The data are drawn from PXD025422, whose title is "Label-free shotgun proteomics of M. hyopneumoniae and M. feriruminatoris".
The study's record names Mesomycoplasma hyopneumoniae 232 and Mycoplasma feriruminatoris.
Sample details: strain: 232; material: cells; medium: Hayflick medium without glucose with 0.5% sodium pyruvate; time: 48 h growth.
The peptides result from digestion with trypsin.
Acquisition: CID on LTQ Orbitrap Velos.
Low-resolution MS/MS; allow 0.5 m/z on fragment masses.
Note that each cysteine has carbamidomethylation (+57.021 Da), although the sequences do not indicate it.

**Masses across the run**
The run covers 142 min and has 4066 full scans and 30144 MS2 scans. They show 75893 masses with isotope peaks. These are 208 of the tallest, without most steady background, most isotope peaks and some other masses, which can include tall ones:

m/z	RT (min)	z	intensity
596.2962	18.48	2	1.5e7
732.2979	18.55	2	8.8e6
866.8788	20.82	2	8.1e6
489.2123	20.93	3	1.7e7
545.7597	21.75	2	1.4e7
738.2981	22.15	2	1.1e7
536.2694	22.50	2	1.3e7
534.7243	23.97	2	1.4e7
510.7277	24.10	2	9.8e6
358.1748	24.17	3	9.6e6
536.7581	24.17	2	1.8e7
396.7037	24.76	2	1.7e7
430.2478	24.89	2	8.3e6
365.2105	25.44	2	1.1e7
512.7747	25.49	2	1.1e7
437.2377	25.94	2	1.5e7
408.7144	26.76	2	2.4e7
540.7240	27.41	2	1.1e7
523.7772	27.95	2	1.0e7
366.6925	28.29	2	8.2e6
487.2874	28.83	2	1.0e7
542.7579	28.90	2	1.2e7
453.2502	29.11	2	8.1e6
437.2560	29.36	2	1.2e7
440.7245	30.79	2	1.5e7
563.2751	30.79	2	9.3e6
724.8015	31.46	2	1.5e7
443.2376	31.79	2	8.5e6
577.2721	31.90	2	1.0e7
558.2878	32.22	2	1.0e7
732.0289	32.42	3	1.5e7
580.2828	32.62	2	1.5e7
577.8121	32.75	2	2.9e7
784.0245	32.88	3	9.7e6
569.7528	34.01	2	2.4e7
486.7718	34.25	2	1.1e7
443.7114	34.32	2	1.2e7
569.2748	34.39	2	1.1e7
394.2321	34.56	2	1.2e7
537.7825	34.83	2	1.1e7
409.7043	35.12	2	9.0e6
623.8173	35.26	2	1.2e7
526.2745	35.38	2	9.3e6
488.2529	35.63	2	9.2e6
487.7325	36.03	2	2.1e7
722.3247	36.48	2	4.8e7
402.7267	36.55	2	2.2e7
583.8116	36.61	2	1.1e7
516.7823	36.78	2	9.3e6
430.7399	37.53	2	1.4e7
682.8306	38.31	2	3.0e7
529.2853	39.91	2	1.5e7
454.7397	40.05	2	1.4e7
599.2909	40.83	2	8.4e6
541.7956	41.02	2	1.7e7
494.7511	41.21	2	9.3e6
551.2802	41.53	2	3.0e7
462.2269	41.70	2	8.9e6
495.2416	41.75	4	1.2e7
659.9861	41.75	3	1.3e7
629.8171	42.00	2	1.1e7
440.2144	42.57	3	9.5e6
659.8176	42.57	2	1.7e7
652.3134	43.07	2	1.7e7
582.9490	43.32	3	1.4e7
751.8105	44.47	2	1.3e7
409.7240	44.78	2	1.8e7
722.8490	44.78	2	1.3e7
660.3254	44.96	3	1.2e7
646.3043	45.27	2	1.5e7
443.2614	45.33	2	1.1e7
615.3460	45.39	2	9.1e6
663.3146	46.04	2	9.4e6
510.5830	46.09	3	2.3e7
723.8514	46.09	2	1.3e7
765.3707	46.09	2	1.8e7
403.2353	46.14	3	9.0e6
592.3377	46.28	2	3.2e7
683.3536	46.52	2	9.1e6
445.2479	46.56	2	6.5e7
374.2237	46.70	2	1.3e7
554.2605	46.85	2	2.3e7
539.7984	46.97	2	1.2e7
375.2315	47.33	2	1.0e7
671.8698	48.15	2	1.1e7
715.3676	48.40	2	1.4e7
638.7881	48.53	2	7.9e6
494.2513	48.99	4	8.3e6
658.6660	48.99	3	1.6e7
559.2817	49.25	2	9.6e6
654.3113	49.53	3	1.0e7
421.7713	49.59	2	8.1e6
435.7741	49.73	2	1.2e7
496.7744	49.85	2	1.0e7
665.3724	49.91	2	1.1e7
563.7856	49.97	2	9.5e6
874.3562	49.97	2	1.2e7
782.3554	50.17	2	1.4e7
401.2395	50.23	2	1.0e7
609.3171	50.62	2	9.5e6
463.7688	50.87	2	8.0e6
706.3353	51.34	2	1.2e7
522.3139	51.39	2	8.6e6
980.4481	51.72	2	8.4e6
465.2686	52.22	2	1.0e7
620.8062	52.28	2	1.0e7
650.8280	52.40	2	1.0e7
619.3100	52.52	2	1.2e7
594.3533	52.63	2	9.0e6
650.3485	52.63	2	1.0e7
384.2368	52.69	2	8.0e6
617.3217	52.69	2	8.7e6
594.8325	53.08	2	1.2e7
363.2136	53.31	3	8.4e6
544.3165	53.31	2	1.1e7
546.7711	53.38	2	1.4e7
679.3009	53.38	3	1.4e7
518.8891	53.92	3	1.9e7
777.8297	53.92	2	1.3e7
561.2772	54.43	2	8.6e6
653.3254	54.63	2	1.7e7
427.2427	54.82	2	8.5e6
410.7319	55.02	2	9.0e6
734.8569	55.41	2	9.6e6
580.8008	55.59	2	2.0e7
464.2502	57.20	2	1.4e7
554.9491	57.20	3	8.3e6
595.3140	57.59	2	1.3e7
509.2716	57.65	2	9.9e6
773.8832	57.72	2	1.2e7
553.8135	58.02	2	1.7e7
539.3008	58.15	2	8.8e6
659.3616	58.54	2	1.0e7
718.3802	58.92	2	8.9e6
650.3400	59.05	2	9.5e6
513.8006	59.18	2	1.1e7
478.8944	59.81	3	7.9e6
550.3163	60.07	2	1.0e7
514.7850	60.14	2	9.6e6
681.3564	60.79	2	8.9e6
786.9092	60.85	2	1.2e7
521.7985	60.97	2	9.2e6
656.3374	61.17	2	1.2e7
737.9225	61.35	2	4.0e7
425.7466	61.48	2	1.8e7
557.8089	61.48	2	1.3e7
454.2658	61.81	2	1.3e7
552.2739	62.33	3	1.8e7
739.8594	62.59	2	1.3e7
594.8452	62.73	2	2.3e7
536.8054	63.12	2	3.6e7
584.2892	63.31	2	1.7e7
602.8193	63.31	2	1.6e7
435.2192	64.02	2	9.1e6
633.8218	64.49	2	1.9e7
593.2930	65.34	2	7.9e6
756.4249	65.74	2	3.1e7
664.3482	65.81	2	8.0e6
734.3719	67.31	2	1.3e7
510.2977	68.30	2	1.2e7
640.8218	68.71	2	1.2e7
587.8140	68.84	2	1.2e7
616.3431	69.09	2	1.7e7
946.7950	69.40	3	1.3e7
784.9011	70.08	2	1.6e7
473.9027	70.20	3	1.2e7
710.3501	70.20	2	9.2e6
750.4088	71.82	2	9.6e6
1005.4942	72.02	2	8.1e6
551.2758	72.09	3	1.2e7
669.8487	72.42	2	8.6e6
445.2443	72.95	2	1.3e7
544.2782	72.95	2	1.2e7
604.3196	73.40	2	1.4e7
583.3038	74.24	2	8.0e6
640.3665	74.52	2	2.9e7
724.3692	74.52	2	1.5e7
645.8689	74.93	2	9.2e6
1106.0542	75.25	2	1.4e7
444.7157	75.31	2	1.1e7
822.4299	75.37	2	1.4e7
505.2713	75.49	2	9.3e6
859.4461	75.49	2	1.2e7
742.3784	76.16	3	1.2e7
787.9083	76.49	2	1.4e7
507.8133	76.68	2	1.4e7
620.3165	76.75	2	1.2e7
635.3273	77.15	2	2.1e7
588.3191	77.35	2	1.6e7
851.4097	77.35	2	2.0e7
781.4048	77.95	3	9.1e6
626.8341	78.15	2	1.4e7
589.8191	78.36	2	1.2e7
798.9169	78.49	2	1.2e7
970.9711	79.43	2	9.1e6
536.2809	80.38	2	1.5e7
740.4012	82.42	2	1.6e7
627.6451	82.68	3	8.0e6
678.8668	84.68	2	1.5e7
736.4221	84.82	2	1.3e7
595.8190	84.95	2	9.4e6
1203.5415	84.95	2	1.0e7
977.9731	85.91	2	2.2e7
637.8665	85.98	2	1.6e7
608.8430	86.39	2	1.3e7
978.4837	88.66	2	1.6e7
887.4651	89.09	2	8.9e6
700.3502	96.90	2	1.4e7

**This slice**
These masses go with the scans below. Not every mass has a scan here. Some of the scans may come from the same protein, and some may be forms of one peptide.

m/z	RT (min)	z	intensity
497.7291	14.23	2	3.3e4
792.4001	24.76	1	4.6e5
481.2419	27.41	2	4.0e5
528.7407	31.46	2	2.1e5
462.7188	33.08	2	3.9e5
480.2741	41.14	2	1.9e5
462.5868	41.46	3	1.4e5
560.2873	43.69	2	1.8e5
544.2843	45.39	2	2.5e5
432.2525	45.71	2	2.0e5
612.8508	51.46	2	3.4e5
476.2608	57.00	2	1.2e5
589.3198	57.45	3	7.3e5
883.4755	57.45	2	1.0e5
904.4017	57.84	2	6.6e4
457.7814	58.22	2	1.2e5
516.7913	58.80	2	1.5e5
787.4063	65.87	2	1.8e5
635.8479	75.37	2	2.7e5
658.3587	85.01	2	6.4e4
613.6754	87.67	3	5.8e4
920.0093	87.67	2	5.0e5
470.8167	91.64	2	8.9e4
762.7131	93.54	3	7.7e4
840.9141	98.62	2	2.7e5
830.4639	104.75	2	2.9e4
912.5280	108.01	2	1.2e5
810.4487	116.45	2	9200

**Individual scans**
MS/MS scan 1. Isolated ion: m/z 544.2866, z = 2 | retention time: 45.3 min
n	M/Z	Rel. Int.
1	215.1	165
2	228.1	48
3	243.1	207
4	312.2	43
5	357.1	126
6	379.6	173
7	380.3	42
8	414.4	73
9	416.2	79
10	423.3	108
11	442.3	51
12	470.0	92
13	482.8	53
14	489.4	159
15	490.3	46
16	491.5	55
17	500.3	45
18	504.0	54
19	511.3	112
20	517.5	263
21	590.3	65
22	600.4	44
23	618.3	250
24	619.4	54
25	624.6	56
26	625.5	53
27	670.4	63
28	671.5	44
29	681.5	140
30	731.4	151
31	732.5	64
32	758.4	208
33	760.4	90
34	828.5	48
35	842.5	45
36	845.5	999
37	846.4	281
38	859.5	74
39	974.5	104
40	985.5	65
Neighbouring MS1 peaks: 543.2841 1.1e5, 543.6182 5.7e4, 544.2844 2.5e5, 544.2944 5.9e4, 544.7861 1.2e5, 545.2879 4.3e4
Assignments:
  489.4 y4
  618.3 y5
  731.4 y6
  845.5 y7
  423.3 y7 2+
  974.5 y8
  243.1 b2
  357.1 b3
  842.5 b7
  228.1 y2-H2O
  600.4 y5-H2O
  828.5 y7-NH3
  215.1 a2
  442.3 a4
  490.3 y4 13C
  619.4 y5 13C
  732.5 y6 13C
  846.4 y7 13C
Rank 1: IENLENEVK (0.98)
Source protein: ATP-dependent serine proteinase, heat shock protein (clpB, Q601C4, Mesomycoplasma hyopneumoniae)

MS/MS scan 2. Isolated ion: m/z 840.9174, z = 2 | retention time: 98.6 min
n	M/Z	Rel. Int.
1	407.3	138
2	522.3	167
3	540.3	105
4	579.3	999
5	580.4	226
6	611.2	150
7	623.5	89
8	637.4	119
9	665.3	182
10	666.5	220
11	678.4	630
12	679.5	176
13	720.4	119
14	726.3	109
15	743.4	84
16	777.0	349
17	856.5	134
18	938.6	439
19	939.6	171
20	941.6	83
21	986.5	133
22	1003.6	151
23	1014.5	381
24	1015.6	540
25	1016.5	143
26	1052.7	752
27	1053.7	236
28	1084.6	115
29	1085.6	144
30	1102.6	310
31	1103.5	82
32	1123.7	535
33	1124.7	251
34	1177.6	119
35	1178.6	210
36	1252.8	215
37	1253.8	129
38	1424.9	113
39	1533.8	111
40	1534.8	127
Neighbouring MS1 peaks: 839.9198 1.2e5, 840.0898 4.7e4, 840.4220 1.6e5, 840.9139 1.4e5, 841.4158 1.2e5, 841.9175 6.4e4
Assignments:
  407.3 y3
  522.3 y4
  579.3 y5
  678.4 y6
  938.6 y8
  1052.7 y9
  1123.7 y10
  1252.8 y11
  1424.9 y13
  777.0 y15 2+
  743.4 b9
  856.5 b10
  1003.6 b11
  1102.6 b12
  540.3 b7-H2O
  726.3 b9-NH3
  986.5 b11-NH3
  1084.6 b12-H2O
  1085.6 b12-NH3
  1534.8 b16 or y15-H2O
  580.4 y5 13C
  679.5 y6 13C
  939.6 y8 13C
  1053.7 y9 13C
  1103.5 b12 13C
  1124.7 y10 13C
  1253.8 y11 13C
Rank 1: GAAGGDEANIFVGDLFK (0.99)
Source protein: Peptide chain release factor 1 (prfA, Q601F9, Mesomycoplasma hyopneumoniae)

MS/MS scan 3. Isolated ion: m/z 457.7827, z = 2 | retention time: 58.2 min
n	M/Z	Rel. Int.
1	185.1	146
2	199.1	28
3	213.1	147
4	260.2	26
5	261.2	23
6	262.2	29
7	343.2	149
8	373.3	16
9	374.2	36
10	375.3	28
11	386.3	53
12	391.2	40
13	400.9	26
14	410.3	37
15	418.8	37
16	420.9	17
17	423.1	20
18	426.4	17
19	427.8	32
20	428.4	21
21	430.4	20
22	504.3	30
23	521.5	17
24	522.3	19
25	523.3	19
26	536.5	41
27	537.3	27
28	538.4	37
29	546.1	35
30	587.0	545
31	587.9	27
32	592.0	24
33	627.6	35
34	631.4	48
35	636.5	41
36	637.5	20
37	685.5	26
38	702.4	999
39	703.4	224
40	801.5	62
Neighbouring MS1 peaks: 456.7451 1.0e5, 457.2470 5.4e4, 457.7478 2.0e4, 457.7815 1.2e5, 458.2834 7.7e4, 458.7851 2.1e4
Assignments:
  260.2 y2
  373.3 y3
  631.4 y5
  702.4 y6
  801.5 y7
  213.1 b2
  685.5 y6-NH3
  185.1 a2
  343.2 y6-H2O 2+ or y6-NH3 2+
  703.4 y6 13C
Rank 1: IVAEEILK (0.80)
Source protein: ATP-dependent serine proteinase, heat shock protein (clpB, Q601C4, Mesomycoplasma hyopneumoniae), if the peptide is right

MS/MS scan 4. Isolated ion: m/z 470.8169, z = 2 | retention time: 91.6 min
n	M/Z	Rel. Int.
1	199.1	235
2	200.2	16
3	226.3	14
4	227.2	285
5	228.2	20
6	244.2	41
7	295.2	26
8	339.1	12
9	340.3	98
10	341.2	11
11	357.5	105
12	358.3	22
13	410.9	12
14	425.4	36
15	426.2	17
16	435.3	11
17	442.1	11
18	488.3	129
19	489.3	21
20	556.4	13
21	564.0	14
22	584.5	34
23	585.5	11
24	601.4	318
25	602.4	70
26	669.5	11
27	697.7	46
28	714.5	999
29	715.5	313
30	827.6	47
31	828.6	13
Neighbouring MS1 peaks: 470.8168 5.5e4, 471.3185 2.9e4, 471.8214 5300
Assignments:
  244.2 y2
  357.5 y3
  488.3 y4
  601.4 y5
  714.5 y6
  827.6 y7
  340.3 b3
  697.7 b6
  199.1 a2
  425.4 a4
  227.2 b2 or y2-NH3
  358.3 y3 13C
  489.3 y4 13C
  602.4 y5 13C
  715.5 y6 13C
  828.6 y7 13C
Rank 1: LLILMLPK (0.99)
Source protein: Peptide chain release factor 1 (prfA, Q601F9, Mesomycoplasma hyopneumoniae)

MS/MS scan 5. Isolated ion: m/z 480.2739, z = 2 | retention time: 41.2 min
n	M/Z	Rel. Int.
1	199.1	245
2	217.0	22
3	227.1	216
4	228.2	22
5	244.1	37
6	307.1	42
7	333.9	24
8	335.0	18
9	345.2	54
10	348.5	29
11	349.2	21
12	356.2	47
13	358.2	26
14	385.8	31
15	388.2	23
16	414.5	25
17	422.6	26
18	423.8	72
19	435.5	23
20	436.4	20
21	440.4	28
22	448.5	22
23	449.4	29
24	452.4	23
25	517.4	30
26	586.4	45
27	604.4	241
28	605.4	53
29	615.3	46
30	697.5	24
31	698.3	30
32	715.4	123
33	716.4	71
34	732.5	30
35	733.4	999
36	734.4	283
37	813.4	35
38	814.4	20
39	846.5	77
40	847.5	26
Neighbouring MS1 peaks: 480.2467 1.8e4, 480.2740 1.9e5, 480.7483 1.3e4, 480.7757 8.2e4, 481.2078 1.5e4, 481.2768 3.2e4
Assignments:
  388.2 y3
  517.4 y4
  604.4 y5
  733.4 y6
  846.5 y7
  423.8 y7 2+
  227.1 b2
  356.2 b3
  813.4 b7
  586.4 y5-H2O
  715.4 y6-H2O
  199.1 a2
  605.4 y5 13C
  734.4 y6 13C
  814.4 b7 13C
  847.5 y7 13C
Rank 1: LLESEIQK (0.99)
Source protein: ATP-dependent serine proteinase, heat shock protein (clpB, Q601C4, Mesomycoplasma hyopneumoniae)

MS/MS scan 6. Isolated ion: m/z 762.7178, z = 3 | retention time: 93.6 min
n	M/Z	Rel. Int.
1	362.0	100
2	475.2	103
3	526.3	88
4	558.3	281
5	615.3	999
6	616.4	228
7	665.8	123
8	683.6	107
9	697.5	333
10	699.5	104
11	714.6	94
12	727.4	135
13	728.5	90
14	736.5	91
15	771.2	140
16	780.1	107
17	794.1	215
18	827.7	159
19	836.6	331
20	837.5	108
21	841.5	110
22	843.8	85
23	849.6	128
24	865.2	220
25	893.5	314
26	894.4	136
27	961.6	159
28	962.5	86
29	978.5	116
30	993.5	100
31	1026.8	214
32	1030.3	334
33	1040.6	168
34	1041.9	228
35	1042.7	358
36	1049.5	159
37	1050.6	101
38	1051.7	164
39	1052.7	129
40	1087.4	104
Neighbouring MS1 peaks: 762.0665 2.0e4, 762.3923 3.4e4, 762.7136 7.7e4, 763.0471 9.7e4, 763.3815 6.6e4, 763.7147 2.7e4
Assignments:
  558.3 y6
  615.3 y7
  893.5 y9
  1040.6 y10
  1030.3 y19 2+
  1087.4 y20 2+
  697.5 b12 2+
  771.2 b13 2+
  836.6 b14 2+
  865.2 b15 2+
  1041.9 b19 2+
  616.4 y7 13C
  894.4 y9 13C
Rank 1: INDESRPISSFFFMGPTGVGK (0.90)
Source protein: ATP-dependent serine proteinase, heat shock protein (clpB, Q601C4, Mesomycoplasma hyopneumoniae)

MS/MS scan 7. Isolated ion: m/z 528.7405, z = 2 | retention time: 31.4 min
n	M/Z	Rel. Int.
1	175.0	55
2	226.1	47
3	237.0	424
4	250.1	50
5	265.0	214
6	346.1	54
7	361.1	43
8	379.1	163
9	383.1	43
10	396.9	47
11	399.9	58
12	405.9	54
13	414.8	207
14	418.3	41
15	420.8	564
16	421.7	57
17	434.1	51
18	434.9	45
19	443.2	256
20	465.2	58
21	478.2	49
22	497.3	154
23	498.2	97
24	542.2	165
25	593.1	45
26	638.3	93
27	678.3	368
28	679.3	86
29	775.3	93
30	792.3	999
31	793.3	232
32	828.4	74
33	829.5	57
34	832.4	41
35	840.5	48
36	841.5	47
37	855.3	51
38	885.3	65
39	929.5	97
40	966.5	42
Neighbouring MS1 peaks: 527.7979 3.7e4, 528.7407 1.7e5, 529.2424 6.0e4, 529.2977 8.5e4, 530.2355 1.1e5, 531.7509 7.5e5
Assignments:
  175.0 y1
  418.3 y3
  678.3 y5
  792.3 y6
  396.9 y6 2+
  478.2 y7 2+
  265.0 b2
  379.1 b3
  542.2 b4
  775.3 y6-NH3
  361.1 b3-H2O
  237.0 a2
  679.3 y5 13C
  793.3 y6 13C
Rank 1: TYNYPQDR (0.90)
Source protein: Peptide chain release factor 1 (prfA, Q601F9, Mesomycoplasma hyopneumoniae)

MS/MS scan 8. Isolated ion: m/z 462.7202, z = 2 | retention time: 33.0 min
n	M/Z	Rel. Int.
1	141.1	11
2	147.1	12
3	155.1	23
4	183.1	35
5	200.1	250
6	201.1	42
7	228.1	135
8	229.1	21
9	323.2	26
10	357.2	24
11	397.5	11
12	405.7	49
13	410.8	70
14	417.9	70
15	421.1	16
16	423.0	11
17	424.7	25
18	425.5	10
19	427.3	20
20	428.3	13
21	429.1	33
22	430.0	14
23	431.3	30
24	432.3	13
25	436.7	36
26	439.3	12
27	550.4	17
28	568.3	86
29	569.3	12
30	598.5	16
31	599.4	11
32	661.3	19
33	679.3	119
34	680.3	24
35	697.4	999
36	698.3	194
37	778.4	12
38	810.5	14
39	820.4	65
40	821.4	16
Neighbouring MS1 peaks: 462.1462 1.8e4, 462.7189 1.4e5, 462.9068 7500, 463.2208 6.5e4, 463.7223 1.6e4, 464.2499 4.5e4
Assignments:
  568.3 y4
  697.4 y5
  405.7 y6 2+
  228.1 b2
  357.2 b3
  679.3 y5-H2O
  200.1 a2
  569.3 y4 13C
  698.3 y5 13C
Rank 1: NIEEYEK (0.90)
Source protein: Peptide chain release factor 1 (prfA, Q601F9, Mesomycoplasma hyopneumoniae)

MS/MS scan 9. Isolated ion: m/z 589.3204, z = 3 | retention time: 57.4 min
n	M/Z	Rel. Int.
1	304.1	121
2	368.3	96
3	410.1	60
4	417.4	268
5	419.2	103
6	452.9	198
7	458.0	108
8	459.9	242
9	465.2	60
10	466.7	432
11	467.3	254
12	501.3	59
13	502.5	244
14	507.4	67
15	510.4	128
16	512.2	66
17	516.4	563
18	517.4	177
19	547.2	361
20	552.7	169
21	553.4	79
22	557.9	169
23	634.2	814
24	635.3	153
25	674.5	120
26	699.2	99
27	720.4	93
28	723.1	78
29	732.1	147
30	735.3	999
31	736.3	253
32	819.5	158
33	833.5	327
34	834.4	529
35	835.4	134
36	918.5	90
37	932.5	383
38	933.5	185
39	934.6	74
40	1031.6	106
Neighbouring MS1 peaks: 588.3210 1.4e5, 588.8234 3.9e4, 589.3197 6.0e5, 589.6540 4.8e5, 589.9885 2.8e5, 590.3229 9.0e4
Assignments:
  304.1 y2
  419.2 y3
  547.2 y4
  634.2 y5
  735.3 y6
  368.3 y6 2+
  834.4 y7
  467.3 y8 2+
  552.7 y10 2+
  465.2 b4
  720.4 b7
  833.5 b8
  417.4 b8 2+
  932.5 b9
  466.7 b9 2+
  1031.6 b10
  516.4 b10 2+
  674.5 b13 2+
  732.1 b14 2+
  507.4 b10-H2O 2+
  557.9 b11-H2O 2+
  723.1 b14-H2O 2+
  635.3 y5 13C
  736.3 y6 13C
  835.4 y7 13C
Rank 1: ITHIPTGIVVTSQDER (0.99)
Source protein: Peptide chain release factor 1 (prfA, Q601F9, Mesomycoplasma hyopneumoniae)

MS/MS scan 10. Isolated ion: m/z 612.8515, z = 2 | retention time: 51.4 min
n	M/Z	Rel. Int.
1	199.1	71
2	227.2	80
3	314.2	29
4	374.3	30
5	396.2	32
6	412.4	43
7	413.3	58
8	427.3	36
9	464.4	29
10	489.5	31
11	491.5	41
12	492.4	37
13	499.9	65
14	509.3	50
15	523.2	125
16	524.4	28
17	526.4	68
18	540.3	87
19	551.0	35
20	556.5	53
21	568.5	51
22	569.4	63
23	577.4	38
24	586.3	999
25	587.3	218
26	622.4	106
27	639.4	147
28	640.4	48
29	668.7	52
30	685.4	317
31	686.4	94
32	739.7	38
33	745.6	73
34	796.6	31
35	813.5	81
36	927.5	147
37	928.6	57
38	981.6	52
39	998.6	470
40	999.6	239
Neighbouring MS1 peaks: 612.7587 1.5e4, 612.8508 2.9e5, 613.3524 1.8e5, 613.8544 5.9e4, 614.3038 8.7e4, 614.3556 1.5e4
Assignments:
  374.3 y3
  586.3 y5
  685.4 y6
  813.5 y7
  927.5 y8
  464.4 y8 2+
  998.6 y9
  499.9 y9 2+
  556.5 y10 2+
  227.2 b2
  412.4 b4
  540.3 b5
  639.4 b6
  568.5 y5-H2O
  569.4 y5-NH3
  796.6 y7-NH3
  981.6 y9-NH3
  523.2 b5-NH3
  622.4 b6-NH3
  199.1 a2
  524.4 b5-NH3 13C
  587.3 y5 13C
  640.4 b6 13C
  686.4 y6 13C
  928.6 y8 13C
  999.6 y9 13C
Rank 1: IIANQVPDNLK (0.99)
Source protein: ATP-dependent serine proteinase, heat shock protein (clpB, Q601C4, Mesomycoplasma hyopneumoniae)

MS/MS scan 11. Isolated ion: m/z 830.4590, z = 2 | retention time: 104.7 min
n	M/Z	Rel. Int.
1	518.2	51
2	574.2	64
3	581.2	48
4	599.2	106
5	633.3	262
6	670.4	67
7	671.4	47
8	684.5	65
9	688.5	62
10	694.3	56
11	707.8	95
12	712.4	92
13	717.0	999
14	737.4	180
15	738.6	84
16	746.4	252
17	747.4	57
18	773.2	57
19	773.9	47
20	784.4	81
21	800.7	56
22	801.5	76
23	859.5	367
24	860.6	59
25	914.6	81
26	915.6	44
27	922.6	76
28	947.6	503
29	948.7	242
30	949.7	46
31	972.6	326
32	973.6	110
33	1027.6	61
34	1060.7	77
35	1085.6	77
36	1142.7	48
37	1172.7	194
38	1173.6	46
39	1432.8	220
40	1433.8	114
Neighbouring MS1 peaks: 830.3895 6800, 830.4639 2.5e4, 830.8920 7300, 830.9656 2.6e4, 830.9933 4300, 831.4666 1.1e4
Assignments:
  518.2 y4
  633.3 y5
  746.4 y6
  859.5 y7
  972.6 y8
  1085.6 y9
  1172.7 y10
  1432.8 y12
  717.0 y12 2+
  773.9 y13 2+
  688.5 b6
  801.5 b7
  914.6 b8
  1027.6 b9
  1142.7 b10
  707.8 y12-H2O 2+
  670.4 b6-H2O
  784.4 b7-NH3
  747.4 y6 13C
  860.6 y7 13C
  915.6 b8 13C
  973.6 y8 13C
  1173.6 y10 13C
  1433.8 y12 13C
Rank 1: LNPYSIILLDEIEK (0.90)
Source protein: ATP-dependent serine proteinase, heat shock protein (clpB, Q601C4, Mesomycoplasma hyopneumoniae)

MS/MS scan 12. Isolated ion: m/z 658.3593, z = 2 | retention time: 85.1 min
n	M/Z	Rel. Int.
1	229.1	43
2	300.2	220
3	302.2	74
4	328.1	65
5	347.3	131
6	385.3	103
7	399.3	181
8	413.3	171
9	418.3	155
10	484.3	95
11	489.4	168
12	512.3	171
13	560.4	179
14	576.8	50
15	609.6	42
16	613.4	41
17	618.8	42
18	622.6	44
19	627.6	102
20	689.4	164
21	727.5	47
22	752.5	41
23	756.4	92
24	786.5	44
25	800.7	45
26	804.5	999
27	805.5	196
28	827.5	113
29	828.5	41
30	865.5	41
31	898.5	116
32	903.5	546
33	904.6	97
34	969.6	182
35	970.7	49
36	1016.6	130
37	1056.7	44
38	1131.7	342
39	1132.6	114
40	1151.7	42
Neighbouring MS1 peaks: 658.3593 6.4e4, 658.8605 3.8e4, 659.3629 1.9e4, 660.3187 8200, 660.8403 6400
Assignments:
  347.3 y3
  418.3 y4
  489.4 y5
  560.4 y6
  689.4 y7
  804.5 y8
  903.5 y9
  1016.6 y10
  1131.7 y11
  300.2 b3
  413.3 b4
  512.3 b5
  756.4 b7
  827.5 b8
  898.5 b9
  969.6 b10
  1056.7 b11
  786.5 y8-H2O
  1151.7 b12-H2O
  385.3 a4
  484.3 a5
  805.5 y8 13C
  828.5 b8 13C
  904.6 y9 13C
  970.7 b10 13C
  1132.6 y11 13C
Rank 1: AIDLVDEAAASLK (0.99)
Source protein: ATP-dependent serine proteinase, heat shock protein (clpB, Q601C4, Mesomycoplasma hyopneumoniae)

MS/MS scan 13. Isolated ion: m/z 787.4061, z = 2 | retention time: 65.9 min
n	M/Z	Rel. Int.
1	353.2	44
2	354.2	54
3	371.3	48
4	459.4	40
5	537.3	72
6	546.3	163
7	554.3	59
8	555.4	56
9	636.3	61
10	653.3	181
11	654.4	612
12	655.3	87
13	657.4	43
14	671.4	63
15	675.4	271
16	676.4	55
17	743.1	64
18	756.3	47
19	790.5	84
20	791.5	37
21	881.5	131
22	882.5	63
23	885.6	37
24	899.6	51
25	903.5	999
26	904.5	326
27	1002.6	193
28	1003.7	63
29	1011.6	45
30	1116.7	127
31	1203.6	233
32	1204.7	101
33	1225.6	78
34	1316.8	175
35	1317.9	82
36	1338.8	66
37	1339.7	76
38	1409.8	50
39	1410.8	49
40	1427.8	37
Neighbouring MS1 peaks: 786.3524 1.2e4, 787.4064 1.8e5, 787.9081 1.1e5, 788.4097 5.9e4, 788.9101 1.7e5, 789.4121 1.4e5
Assignments:
  459.4 y4
  546.3 y5
  675.4 y6
  790.5 y7
  903.5 y8
  1002.6 y9
  1116.7 y10
  1203.6 y11
  1316.8 y12
  371.3 b3
  671.4 b6
  899.6 b8
  657.4 y6-H2O
  885.6 y8-H2O
  353.2 b3-H2O
  354.2 b3-NH3
  554.3 b5-H2O
  653.3 b6-H2O
  654.4 b6-NH3
  881.5 b8-H2O
  1011.6 b9-NH3
  1225.6 b11-H2O
  1338.8 b12-H2O
  1339.7 b12-NH3
  1409.8 b13-H2O
  655.3 b6-NH3 13C
  676.4 y6 13C
  791.5 y7 13C
  904.5 y8 13C
  1003.7 y9 13C
  1204.7 y11 13C
  1317.9 y12 13C
Rank 1: QEISNVLDESQIAK (0.99)
Source protein: ATP-dependent serine proteinase, heat shock protein (clpB, Q601C4, Mesomycoplasma hyopneumoniae)

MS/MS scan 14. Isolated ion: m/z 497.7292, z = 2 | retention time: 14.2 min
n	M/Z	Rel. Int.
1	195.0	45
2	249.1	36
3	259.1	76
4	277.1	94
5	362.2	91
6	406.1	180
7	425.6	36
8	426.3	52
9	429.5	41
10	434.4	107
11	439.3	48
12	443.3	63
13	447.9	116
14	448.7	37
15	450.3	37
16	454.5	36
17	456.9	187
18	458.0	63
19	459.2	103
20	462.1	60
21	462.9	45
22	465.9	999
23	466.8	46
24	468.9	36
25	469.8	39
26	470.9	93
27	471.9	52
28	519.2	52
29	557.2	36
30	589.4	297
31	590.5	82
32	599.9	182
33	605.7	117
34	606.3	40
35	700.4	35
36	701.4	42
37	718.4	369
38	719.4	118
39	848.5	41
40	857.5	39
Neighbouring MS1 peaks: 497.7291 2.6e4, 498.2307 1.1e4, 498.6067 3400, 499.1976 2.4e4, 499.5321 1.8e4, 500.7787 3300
Assignments:
  362.2 y3
  589.4 y5
  718.4 y6
  277.1 b2
  406.1 b3
  519.2 b4
  848.5 b7
  459.2 y4-NH3
  700.4 y6-H2O
  701.4 y6-NH3
  259.1 b2-H2O
  249.1 a2
  590.5 y5 13C
  719.4 y6 13C
Rank 1: M(+15.99)EEINSQK (0.99)
Source protein: ATP-dependent serine proteinase, heat shock protein (clpB, Q601C4, Mesomycoplasma hyopneumoniae)

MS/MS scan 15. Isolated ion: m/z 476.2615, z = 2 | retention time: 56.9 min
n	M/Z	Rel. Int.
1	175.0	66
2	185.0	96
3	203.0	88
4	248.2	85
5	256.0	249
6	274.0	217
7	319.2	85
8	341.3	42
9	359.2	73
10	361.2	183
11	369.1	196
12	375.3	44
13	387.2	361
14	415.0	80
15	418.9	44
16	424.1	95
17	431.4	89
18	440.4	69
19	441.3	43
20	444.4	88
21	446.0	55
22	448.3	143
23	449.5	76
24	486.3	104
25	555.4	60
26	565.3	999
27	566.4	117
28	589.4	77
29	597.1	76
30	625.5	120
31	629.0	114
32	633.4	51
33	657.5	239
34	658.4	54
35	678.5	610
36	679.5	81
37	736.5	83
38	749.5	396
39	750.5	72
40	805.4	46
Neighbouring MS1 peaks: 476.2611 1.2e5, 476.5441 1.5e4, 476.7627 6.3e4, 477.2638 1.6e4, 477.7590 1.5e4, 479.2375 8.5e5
Assignments:
  248.2 y2
  319.2 y3
  565.3 y5
  678.5 y6
  749.5 y7
  375.3 y7 2+
  418.9 y8 2+
  203.0 b2
  274.0 b3
  387.2 b4
  486.3 b5
  633.4 b6
  805.4 b8
  448.3 y4-H2O
  185.0 b2-H2O
  256.0 b3-H2O
  369.1 b4-H2O
  175.0 a2
  359.2 a4
  566.4 y5 13C
  679.5 y6 13C
  750.5 y7 13C
Rank 1: DSALVFATK (0.99)
Source protein: ATP-dependent serine proteinase, heat shock protein (clpB, Q601C4, Mesomycoplasma hyopneumoniae)

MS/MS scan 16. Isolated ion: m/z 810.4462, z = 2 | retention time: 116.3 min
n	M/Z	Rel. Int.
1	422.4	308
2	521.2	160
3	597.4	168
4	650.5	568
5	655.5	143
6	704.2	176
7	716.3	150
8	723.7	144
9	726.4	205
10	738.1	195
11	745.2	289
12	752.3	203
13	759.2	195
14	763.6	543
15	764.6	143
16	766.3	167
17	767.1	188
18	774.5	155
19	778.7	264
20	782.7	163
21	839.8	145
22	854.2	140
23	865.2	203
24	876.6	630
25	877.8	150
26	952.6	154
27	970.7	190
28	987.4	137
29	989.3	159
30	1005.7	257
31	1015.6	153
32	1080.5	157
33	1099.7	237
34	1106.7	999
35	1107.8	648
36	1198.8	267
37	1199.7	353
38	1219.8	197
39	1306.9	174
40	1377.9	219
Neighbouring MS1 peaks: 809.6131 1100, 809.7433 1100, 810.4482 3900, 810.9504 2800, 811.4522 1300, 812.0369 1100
Assignments:
  422.4 y3
  650.5 y5
  763.6 y6
  876.6 y7
  1005.7 y8
  1106.7 y9
  1219.8 y10
  1306.9 y11
  1377.9 y12
  970.7 b9
  1099.7 b10
  1198.8 b11
  597.4 b6-H2O
  726.4 b7-H2O
  952.6 b9-H2O
  764.6 y6 13C
  877.8 y7 13C
  1107.8 y9 13C
Rank 1: EIASITEIIEVFQK (0.99)
Source protein: Peptide chain release factor 1 (prfA, Q601F9, Mesomycoplasma hyopneumoniae)

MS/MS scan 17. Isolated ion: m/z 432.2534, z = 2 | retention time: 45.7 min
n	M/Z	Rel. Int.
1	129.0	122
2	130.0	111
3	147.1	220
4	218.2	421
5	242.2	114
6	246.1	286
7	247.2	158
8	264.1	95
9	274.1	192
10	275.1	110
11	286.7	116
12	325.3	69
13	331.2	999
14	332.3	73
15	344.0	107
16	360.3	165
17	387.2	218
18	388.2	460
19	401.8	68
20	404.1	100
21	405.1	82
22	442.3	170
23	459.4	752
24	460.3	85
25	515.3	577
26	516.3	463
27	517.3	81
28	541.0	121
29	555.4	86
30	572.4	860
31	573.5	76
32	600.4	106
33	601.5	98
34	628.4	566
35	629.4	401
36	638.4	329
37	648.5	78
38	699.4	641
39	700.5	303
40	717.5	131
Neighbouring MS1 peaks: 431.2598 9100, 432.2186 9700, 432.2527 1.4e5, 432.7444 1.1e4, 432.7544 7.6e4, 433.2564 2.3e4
Assignments:
  147.1 y1
  218.2 y2
  331.2 y3
  459.4 y4
  572.4 y5
  286.7 y5 2+
  442.3 y4-NH3
  555.4 y5-NH3
  274.1 b2-H2O
  387.2 b3-H2O
  388.2 b3-NH3
  515.3 b4-H2O
  628.4 b5-H2O
  699.4 b6-H2O
  264.1 a2
  460.3 y4 13C
  573.5 y5 13C
  700.5 b6-H2O 13C
Rank 1: QYLQIAK (0.99)
Source protein: Peptide chain release factor 1 (prfA, Q601F9, Mesomycoplasma hyopneumoniae)

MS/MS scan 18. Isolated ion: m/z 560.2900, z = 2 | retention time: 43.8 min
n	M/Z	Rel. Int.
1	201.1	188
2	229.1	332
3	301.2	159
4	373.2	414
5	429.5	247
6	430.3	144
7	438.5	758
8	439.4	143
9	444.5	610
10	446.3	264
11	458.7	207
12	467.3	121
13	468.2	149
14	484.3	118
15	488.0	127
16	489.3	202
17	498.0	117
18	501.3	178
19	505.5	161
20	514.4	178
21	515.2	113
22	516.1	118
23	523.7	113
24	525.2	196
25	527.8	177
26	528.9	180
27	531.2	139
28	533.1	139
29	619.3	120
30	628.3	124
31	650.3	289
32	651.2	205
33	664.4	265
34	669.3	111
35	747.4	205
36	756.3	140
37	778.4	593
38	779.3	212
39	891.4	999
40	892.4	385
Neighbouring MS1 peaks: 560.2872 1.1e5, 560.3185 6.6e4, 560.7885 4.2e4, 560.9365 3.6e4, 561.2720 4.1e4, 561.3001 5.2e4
Assignments:
  373.2 y3
  501.3 y4
  664.4 y5
  778.4 y6
  891.4 y7
  446.3 y7 2+
  229.1 b2
  619.3 b5
  747.4 b6
  484.3 y4-NH3
  201.1 a2
  779.3 y6 13C
  892.4 y7 13C
Rank 1: VEINYQPEK (0.85)
Source protein: ATP-dependent serine proteinase, heat shock protein (clpB, Q601C4, Mesomycoplasma hyopneumoniae)

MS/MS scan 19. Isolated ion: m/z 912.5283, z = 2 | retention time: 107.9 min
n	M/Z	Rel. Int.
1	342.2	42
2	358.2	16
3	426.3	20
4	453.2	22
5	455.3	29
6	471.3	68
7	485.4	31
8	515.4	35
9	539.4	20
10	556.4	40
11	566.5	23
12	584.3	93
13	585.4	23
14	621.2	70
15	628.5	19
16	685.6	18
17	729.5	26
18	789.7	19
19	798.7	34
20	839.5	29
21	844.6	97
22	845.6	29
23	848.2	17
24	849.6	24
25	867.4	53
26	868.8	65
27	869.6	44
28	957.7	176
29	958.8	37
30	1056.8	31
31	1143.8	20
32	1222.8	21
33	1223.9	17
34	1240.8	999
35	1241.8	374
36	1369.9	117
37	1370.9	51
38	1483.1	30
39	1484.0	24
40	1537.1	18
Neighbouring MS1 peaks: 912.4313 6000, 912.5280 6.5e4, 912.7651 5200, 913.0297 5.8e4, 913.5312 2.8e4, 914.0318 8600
Assignments:
  515.4 y4
  628.5 y5
  729.5 y6
  844.6 y7
  957.7 y8
  1056.8 y9
  1240.8 y11
  621.2 y11 2+
  1369.9 y12
  1483.1 y13
  798.7 y14 2+
  342.2 b3
  455.3 b4
  584.3 b5
  867.4 b8
  1537.1 b14
  1222.8 y11-H2O
  566.5 b5-H2O
  849.6 b8-H2O
  556.4 a5
  839.5 a8
  585.4 b5 13C
  845.6 y7 13C
  958.8 y8 13C
  1241.8 y11 13C
  1370.9 y12 13C
  1484.0 y13 13C
Rank 1: VEILEPSVIDTINILR (0.99)
Source protein: ATP-dependent serine proteinase, heat shock protein (clpB, Q601C4, Mesomycoplasma hyopneumoniae)

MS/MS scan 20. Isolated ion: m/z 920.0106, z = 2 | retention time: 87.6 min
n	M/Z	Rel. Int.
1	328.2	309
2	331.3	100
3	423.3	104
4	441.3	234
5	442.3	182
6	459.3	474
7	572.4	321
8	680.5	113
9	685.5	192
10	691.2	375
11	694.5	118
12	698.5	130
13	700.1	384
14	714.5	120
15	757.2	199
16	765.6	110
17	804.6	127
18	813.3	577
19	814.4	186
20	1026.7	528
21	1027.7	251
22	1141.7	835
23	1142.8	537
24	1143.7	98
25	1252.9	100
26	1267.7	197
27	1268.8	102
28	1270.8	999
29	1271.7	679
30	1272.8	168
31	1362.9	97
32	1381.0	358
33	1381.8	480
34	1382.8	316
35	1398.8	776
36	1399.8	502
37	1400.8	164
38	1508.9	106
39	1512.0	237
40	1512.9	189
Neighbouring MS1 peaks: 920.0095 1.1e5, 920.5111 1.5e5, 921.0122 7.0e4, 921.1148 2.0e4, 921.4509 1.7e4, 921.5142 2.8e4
Assignments:
  331.3 y3
  459.3 y4
  572.4 y5
  685.5 y6
  1026.7 y9
  1141.7 y10
  1270.8 y11
  1398.8 y12
  700.1 y12 2+
  1512.0 y13
  328.2 b3
  441.3 b4
  698.5 b6
  1267.7 b11
  1508.9 b13
  423.3 b4-H2O
  680.5 b6-H2O
  1362.9 b12-H2O
  813.3 y14 2+ or b7
  1027.7 y9 13C
  1142.8 y10 13C
  1268.8 b11 13C
  1271.7 y11 13C
  1399.8 y12 13C
  1512.9 y13 13C
Rank 1: TILIQEDDPELIQLAK (0.98)
Source protein: Peptide chain release factor 1 (prfA, Q601F9, Mesomycoplasma hyopneumoniae)

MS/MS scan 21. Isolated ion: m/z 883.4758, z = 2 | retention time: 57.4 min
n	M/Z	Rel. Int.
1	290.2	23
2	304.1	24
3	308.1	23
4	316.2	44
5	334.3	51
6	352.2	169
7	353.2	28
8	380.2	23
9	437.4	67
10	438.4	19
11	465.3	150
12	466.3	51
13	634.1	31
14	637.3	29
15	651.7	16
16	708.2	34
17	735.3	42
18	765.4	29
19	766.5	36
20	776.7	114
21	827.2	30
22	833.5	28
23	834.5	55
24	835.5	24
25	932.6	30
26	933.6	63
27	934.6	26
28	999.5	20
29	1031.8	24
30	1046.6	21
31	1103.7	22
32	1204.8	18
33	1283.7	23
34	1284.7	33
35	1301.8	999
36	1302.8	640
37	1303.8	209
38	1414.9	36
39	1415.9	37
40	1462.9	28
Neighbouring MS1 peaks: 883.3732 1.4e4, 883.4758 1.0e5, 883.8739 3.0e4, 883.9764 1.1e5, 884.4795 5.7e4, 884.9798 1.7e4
Same neutral mass as scan 9, at another charge and at about the same time. The peaks in common include that scan's b4, b8, b9, b10, y2, y6 and y7.
Assignments:
  304.1 y2
  735.3 y6
  834.5 y7
  933.6 y8
  1046.6 y9
  1103.7 y10
  1301.8 y12
  1414.9 y13
  776.7 y14 2+
  827.2 y15 2+
  352.2 b3
  465.3 b4
  833.5 b8
  932.6 b9
  1031.8 b10
  1462.9 b14
  1283.7 y12-H2O
  1284.7 y12-NH3
  334.3 b3-H2O
  437.4 a4
  353.2 b3 13C
  466.3 b4 13C
  835.5 y7 13C
  934.6 y8 13C
  1302.8 y12 13C
  1415.9 y13 13C
Rank 1: ITHIPTGIVVTSQDER (0.99)
Source protein: Peptide chain release factor 1 (prfA, Q601F9, Mesomycoplasma hyopneumoniae)

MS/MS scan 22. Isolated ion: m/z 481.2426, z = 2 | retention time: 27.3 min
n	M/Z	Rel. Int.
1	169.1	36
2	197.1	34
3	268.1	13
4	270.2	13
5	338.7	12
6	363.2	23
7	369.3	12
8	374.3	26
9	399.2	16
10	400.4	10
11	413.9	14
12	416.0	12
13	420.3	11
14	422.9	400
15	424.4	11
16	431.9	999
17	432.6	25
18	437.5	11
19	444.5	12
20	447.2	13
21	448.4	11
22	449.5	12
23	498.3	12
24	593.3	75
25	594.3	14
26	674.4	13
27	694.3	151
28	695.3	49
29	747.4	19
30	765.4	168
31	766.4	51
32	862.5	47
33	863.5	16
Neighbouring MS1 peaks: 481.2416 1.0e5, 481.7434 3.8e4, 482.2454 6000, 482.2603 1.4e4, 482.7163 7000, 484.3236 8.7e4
Assignments:
  363.2 y3
  593.3 y5
  694.3 y6
  765.4 y7
  862.5 y8
  431.9 y8 2+
  197.1 b2
  498.3 b5
  374.3 y7-H2O 2+
  422.9 y8-H2O 2+
  169.1 a2
  594.3 y5 13C
  695.3 y6 13C
  766.4 y7 13C
  863.5 y8 13C
Rank 1: VPATETMGR (0.99)
Source protein: Peptide chain release factor 1 (prfA, Q601F9, Mesomycoplasma hyopneumoniae)

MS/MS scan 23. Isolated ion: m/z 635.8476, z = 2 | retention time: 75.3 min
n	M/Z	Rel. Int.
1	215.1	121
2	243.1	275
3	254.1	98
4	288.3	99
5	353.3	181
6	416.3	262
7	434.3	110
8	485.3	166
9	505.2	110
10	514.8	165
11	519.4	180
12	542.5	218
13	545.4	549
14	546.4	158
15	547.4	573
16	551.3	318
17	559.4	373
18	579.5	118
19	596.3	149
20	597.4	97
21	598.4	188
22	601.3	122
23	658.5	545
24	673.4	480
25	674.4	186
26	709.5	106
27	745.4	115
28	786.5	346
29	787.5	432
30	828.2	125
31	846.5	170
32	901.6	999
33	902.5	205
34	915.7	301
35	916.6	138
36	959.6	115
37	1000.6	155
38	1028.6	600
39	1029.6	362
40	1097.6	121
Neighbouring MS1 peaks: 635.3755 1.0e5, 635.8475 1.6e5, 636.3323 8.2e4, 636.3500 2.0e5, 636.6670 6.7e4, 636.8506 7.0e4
Assignments:
  559.4 y5
  673.4 y6
  786.5 y7
  915.7 y8
  1028.6 y9
  514.8 y9 2+
  579.5 y10 2+
  243.1 b2
  485.3 b4
  598.4 b5
  215.1 a2
  674.4 y6 13C
  916.6 y8 13C
  1029.6 y9 13C
Rank 1: IEIEINPSDLK (0.99)
Source protein: Peptide chain release factor 1 (prfA, Q601F9, Mesomycoplasma hyopneumoniae)

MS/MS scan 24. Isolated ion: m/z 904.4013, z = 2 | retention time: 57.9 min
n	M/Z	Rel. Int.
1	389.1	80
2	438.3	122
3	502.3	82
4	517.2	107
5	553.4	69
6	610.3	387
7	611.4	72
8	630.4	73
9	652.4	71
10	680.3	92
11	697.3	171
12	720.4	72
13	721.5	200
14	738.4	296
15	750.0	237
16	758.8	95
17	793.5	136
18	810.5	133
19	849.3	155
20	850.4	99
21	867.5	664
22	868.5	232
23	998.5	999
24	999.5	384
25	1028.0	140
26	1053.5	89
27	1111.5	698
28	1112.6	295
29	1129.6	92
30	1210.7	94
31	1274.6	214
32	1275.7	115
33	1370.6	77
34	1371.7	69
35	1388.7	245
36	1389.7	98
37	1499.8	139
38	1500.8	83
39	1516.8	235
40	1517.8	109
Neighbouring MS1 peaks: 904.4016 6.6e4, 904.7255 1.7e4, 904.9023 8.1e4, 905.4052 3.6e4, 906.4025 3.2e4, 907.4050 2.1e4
Assignments:
  438.3 y3
  553.4 y4
  610.3 y5
  738.4 y6
  867.5 y7
  998.5 y8
  1111.5 y9
  1274.6 y10
  1388.7 y11
  1516.8 y12
  697.3 b5
  810.5 b6
  720.4 y6-H2O
  1499.8 y12-NH3
  750.0 y12-H2O 2+
  517.2 b4-NH3
  680.3 b5-NH3
  793.5 b6-NH3
  1053.5 b8-NH3
  611.4 y5 13C
  868.5 y7 13C
  999.5 y8 13C
  1112.6 y9 13C
  1275.7 y10 13C
  1389.7 y11 13C
  1500.8 y12-NH3 13C
  1517.8 y12 13C
Rank 1: YQQNYLMEQGDYQK (0.99)
Source protein: ATP-dependent serine proteinase, heat shock protein (clpB, Q601C4, Mesomycoplasma hyopneumoniae)

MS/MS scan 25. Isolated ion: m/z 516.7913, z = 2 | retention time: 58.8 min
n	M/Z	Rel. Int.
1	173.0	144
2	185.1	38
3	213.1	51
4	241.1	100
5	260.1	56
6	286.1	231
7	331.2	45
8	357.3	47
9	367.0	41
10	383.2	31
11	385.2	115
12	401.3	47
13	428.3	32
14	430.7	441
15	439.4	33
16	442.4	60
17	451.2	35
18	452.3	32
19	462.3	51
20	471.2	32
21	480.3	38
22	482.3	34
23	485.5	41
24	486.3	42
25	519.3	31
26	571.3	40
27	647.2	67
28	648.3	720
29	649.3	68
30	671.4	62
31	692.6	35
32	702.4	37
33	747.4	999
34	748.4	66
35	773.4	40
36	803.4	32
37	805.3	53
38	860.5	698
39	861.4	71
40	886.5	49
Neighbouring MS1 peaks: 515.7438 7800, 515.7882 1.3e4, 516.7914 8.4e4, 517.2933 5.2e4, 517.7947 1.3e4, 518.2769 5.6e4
Assignments:
  331.2 y3
  462.3 y4
  519.3 y5
  648.3 y6
  747.4 y7
  860.5 y8
  430.7 y8 2+
  173.0 b2
  286.1 b3
  385.2 b4
  571.3 b6
  702.4 b7
  773.4 b8
  886.5 b9
  357.3 a4
  486.3 a5
  649.3 y6 13C
  748.4 y7 13C
  861.4 y8 13C
Rank 1: TAIVEGMALK (0.99)
Source protein: ATP-dependent serine proteinase, heat shock protein (clpB, Q601C4, Mesomycoplasma hyopneumoniae)

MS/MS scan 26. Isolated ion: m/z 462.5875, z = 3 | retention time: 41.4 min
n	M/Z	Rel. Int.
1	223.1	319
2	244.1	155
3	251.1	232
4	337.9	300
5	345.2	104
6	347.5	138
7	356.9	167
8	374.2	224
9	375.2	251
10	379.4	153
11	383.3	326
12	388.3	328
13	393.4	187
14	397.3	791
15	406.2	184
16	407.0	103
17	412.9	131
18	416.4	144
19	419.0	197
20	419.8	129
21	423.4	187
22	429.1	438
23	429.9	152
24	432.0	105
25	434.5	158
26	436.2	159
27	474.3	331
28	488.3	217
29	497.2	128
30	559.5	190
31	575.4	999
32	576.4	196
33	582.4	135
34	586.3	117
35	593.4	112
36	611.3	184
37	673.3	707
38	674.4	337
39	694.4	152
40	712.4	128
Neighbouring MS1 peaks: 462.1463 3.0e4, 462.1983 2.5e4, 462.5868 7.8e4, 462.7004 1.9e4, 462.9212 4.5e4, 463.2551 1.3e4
Assignments:
  244.1 y2
  375.2 y3
  474.3 y4
  575.4 y5
  337.9 y6 2+
  388.3 y7 2+
  251.1 b2
  611.3 b6
  712.4 b7
  356.9 b7 2+
  406.2 b8 2+
  593.4 b6-H2O
  397.3 b8-H2O 2+
  223.1 a2
  576.4 y5 13C
Rank 1: IHTSTATVTVMPK (0.99)
Source protein: Peptide chain release factor 1 (prfA, Q601F9, Mesomycoplasma hyopneumoniae)

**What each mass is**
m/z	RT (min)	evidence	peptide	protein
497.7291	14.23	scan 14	M(+15.99)EEINSQK	clpB
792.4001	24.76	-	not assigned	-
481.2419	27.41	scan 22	VPATETMGR	prfA
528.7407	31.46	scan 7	TYNYPQDR	prfA
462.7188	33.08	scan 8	NIEEYEK	prfA
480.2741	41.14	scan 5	LLESEIQK	clpB
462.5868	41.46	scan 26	IHTSTATVTVMPK	prfA
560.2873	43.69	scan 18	VEINYQPEK	clpB
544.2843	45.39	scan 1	IENLENEVK	clpB
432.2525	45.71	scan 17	QYLQIAK	prfA
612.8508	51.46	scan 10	IIANQVPDNLK	clpB
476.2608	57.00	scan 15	DSALVFATK	clpB
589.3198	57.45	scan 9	ITHIPTGIVVTSQDER	prfA
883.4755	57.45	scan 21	ITHIPTGIVVTSQDER	prfA
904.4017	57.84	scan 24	YQQNYLMEQGDYQK	clpB
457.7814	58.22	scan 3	IVAEEILK (uncertain)	clpB, if the peptide is right
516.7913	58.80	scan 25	TAIVEGMALK	clpB
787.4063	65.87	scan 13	QEISNVLDESQIAK	clpB
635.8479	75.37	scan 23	IEIEINPSDLK	prfA
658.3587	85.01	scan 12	AIDLVDEAAASLK	clpB
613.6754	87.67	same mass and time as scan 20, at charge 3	TILIQEDDPELIQLAK	prfA
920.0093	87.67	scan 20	TILIQEDDPELIQLAK	prfA
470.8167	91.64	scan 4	LLILMLPK	prfA
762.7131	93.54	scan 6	INDESRPISSFFFMGPTGVGK	clpB
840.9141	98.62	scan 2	GAAGGDEANIFVGDLFK	prfA
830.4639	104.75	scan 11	LNPYSIILLDEIEK	clpB
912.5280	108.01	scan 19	VEILEPSVIDTINILR	clpB
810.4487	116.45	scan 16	EIASITEIIEVFQK	prfA

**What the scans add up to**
- Scans 1, 5, 6, 10, 11, 12, 13, 14, 15, 18, 19, 24 and 25: 13 peptides of ATP-dependent serine proteinase, heat shock protein (clpB, Q601C4, Mesomycoplasma hyopneumoniae). These scans cover residues 60-80, 184-199, 215-223, 238-259, 272-279, 289-297, 325-338, 362-375, 388-395, 428-448 and 505-518 of its 692 residues. Scan 3 may belong here too.
- Scans 2, 4, 7, 8, 9, 16, 17, 20, 21, 22, 23 and 26: 11 peptides of Peptide chain release factor 1 (prfA, Q601F9, Mesomycoplasma hyopneumoniae). These scans cover residues 34-54, 67-82, 91-97, 99-106, 120-136, 190-211, 216-226, 249-264 and 311-318 of its 361 residues.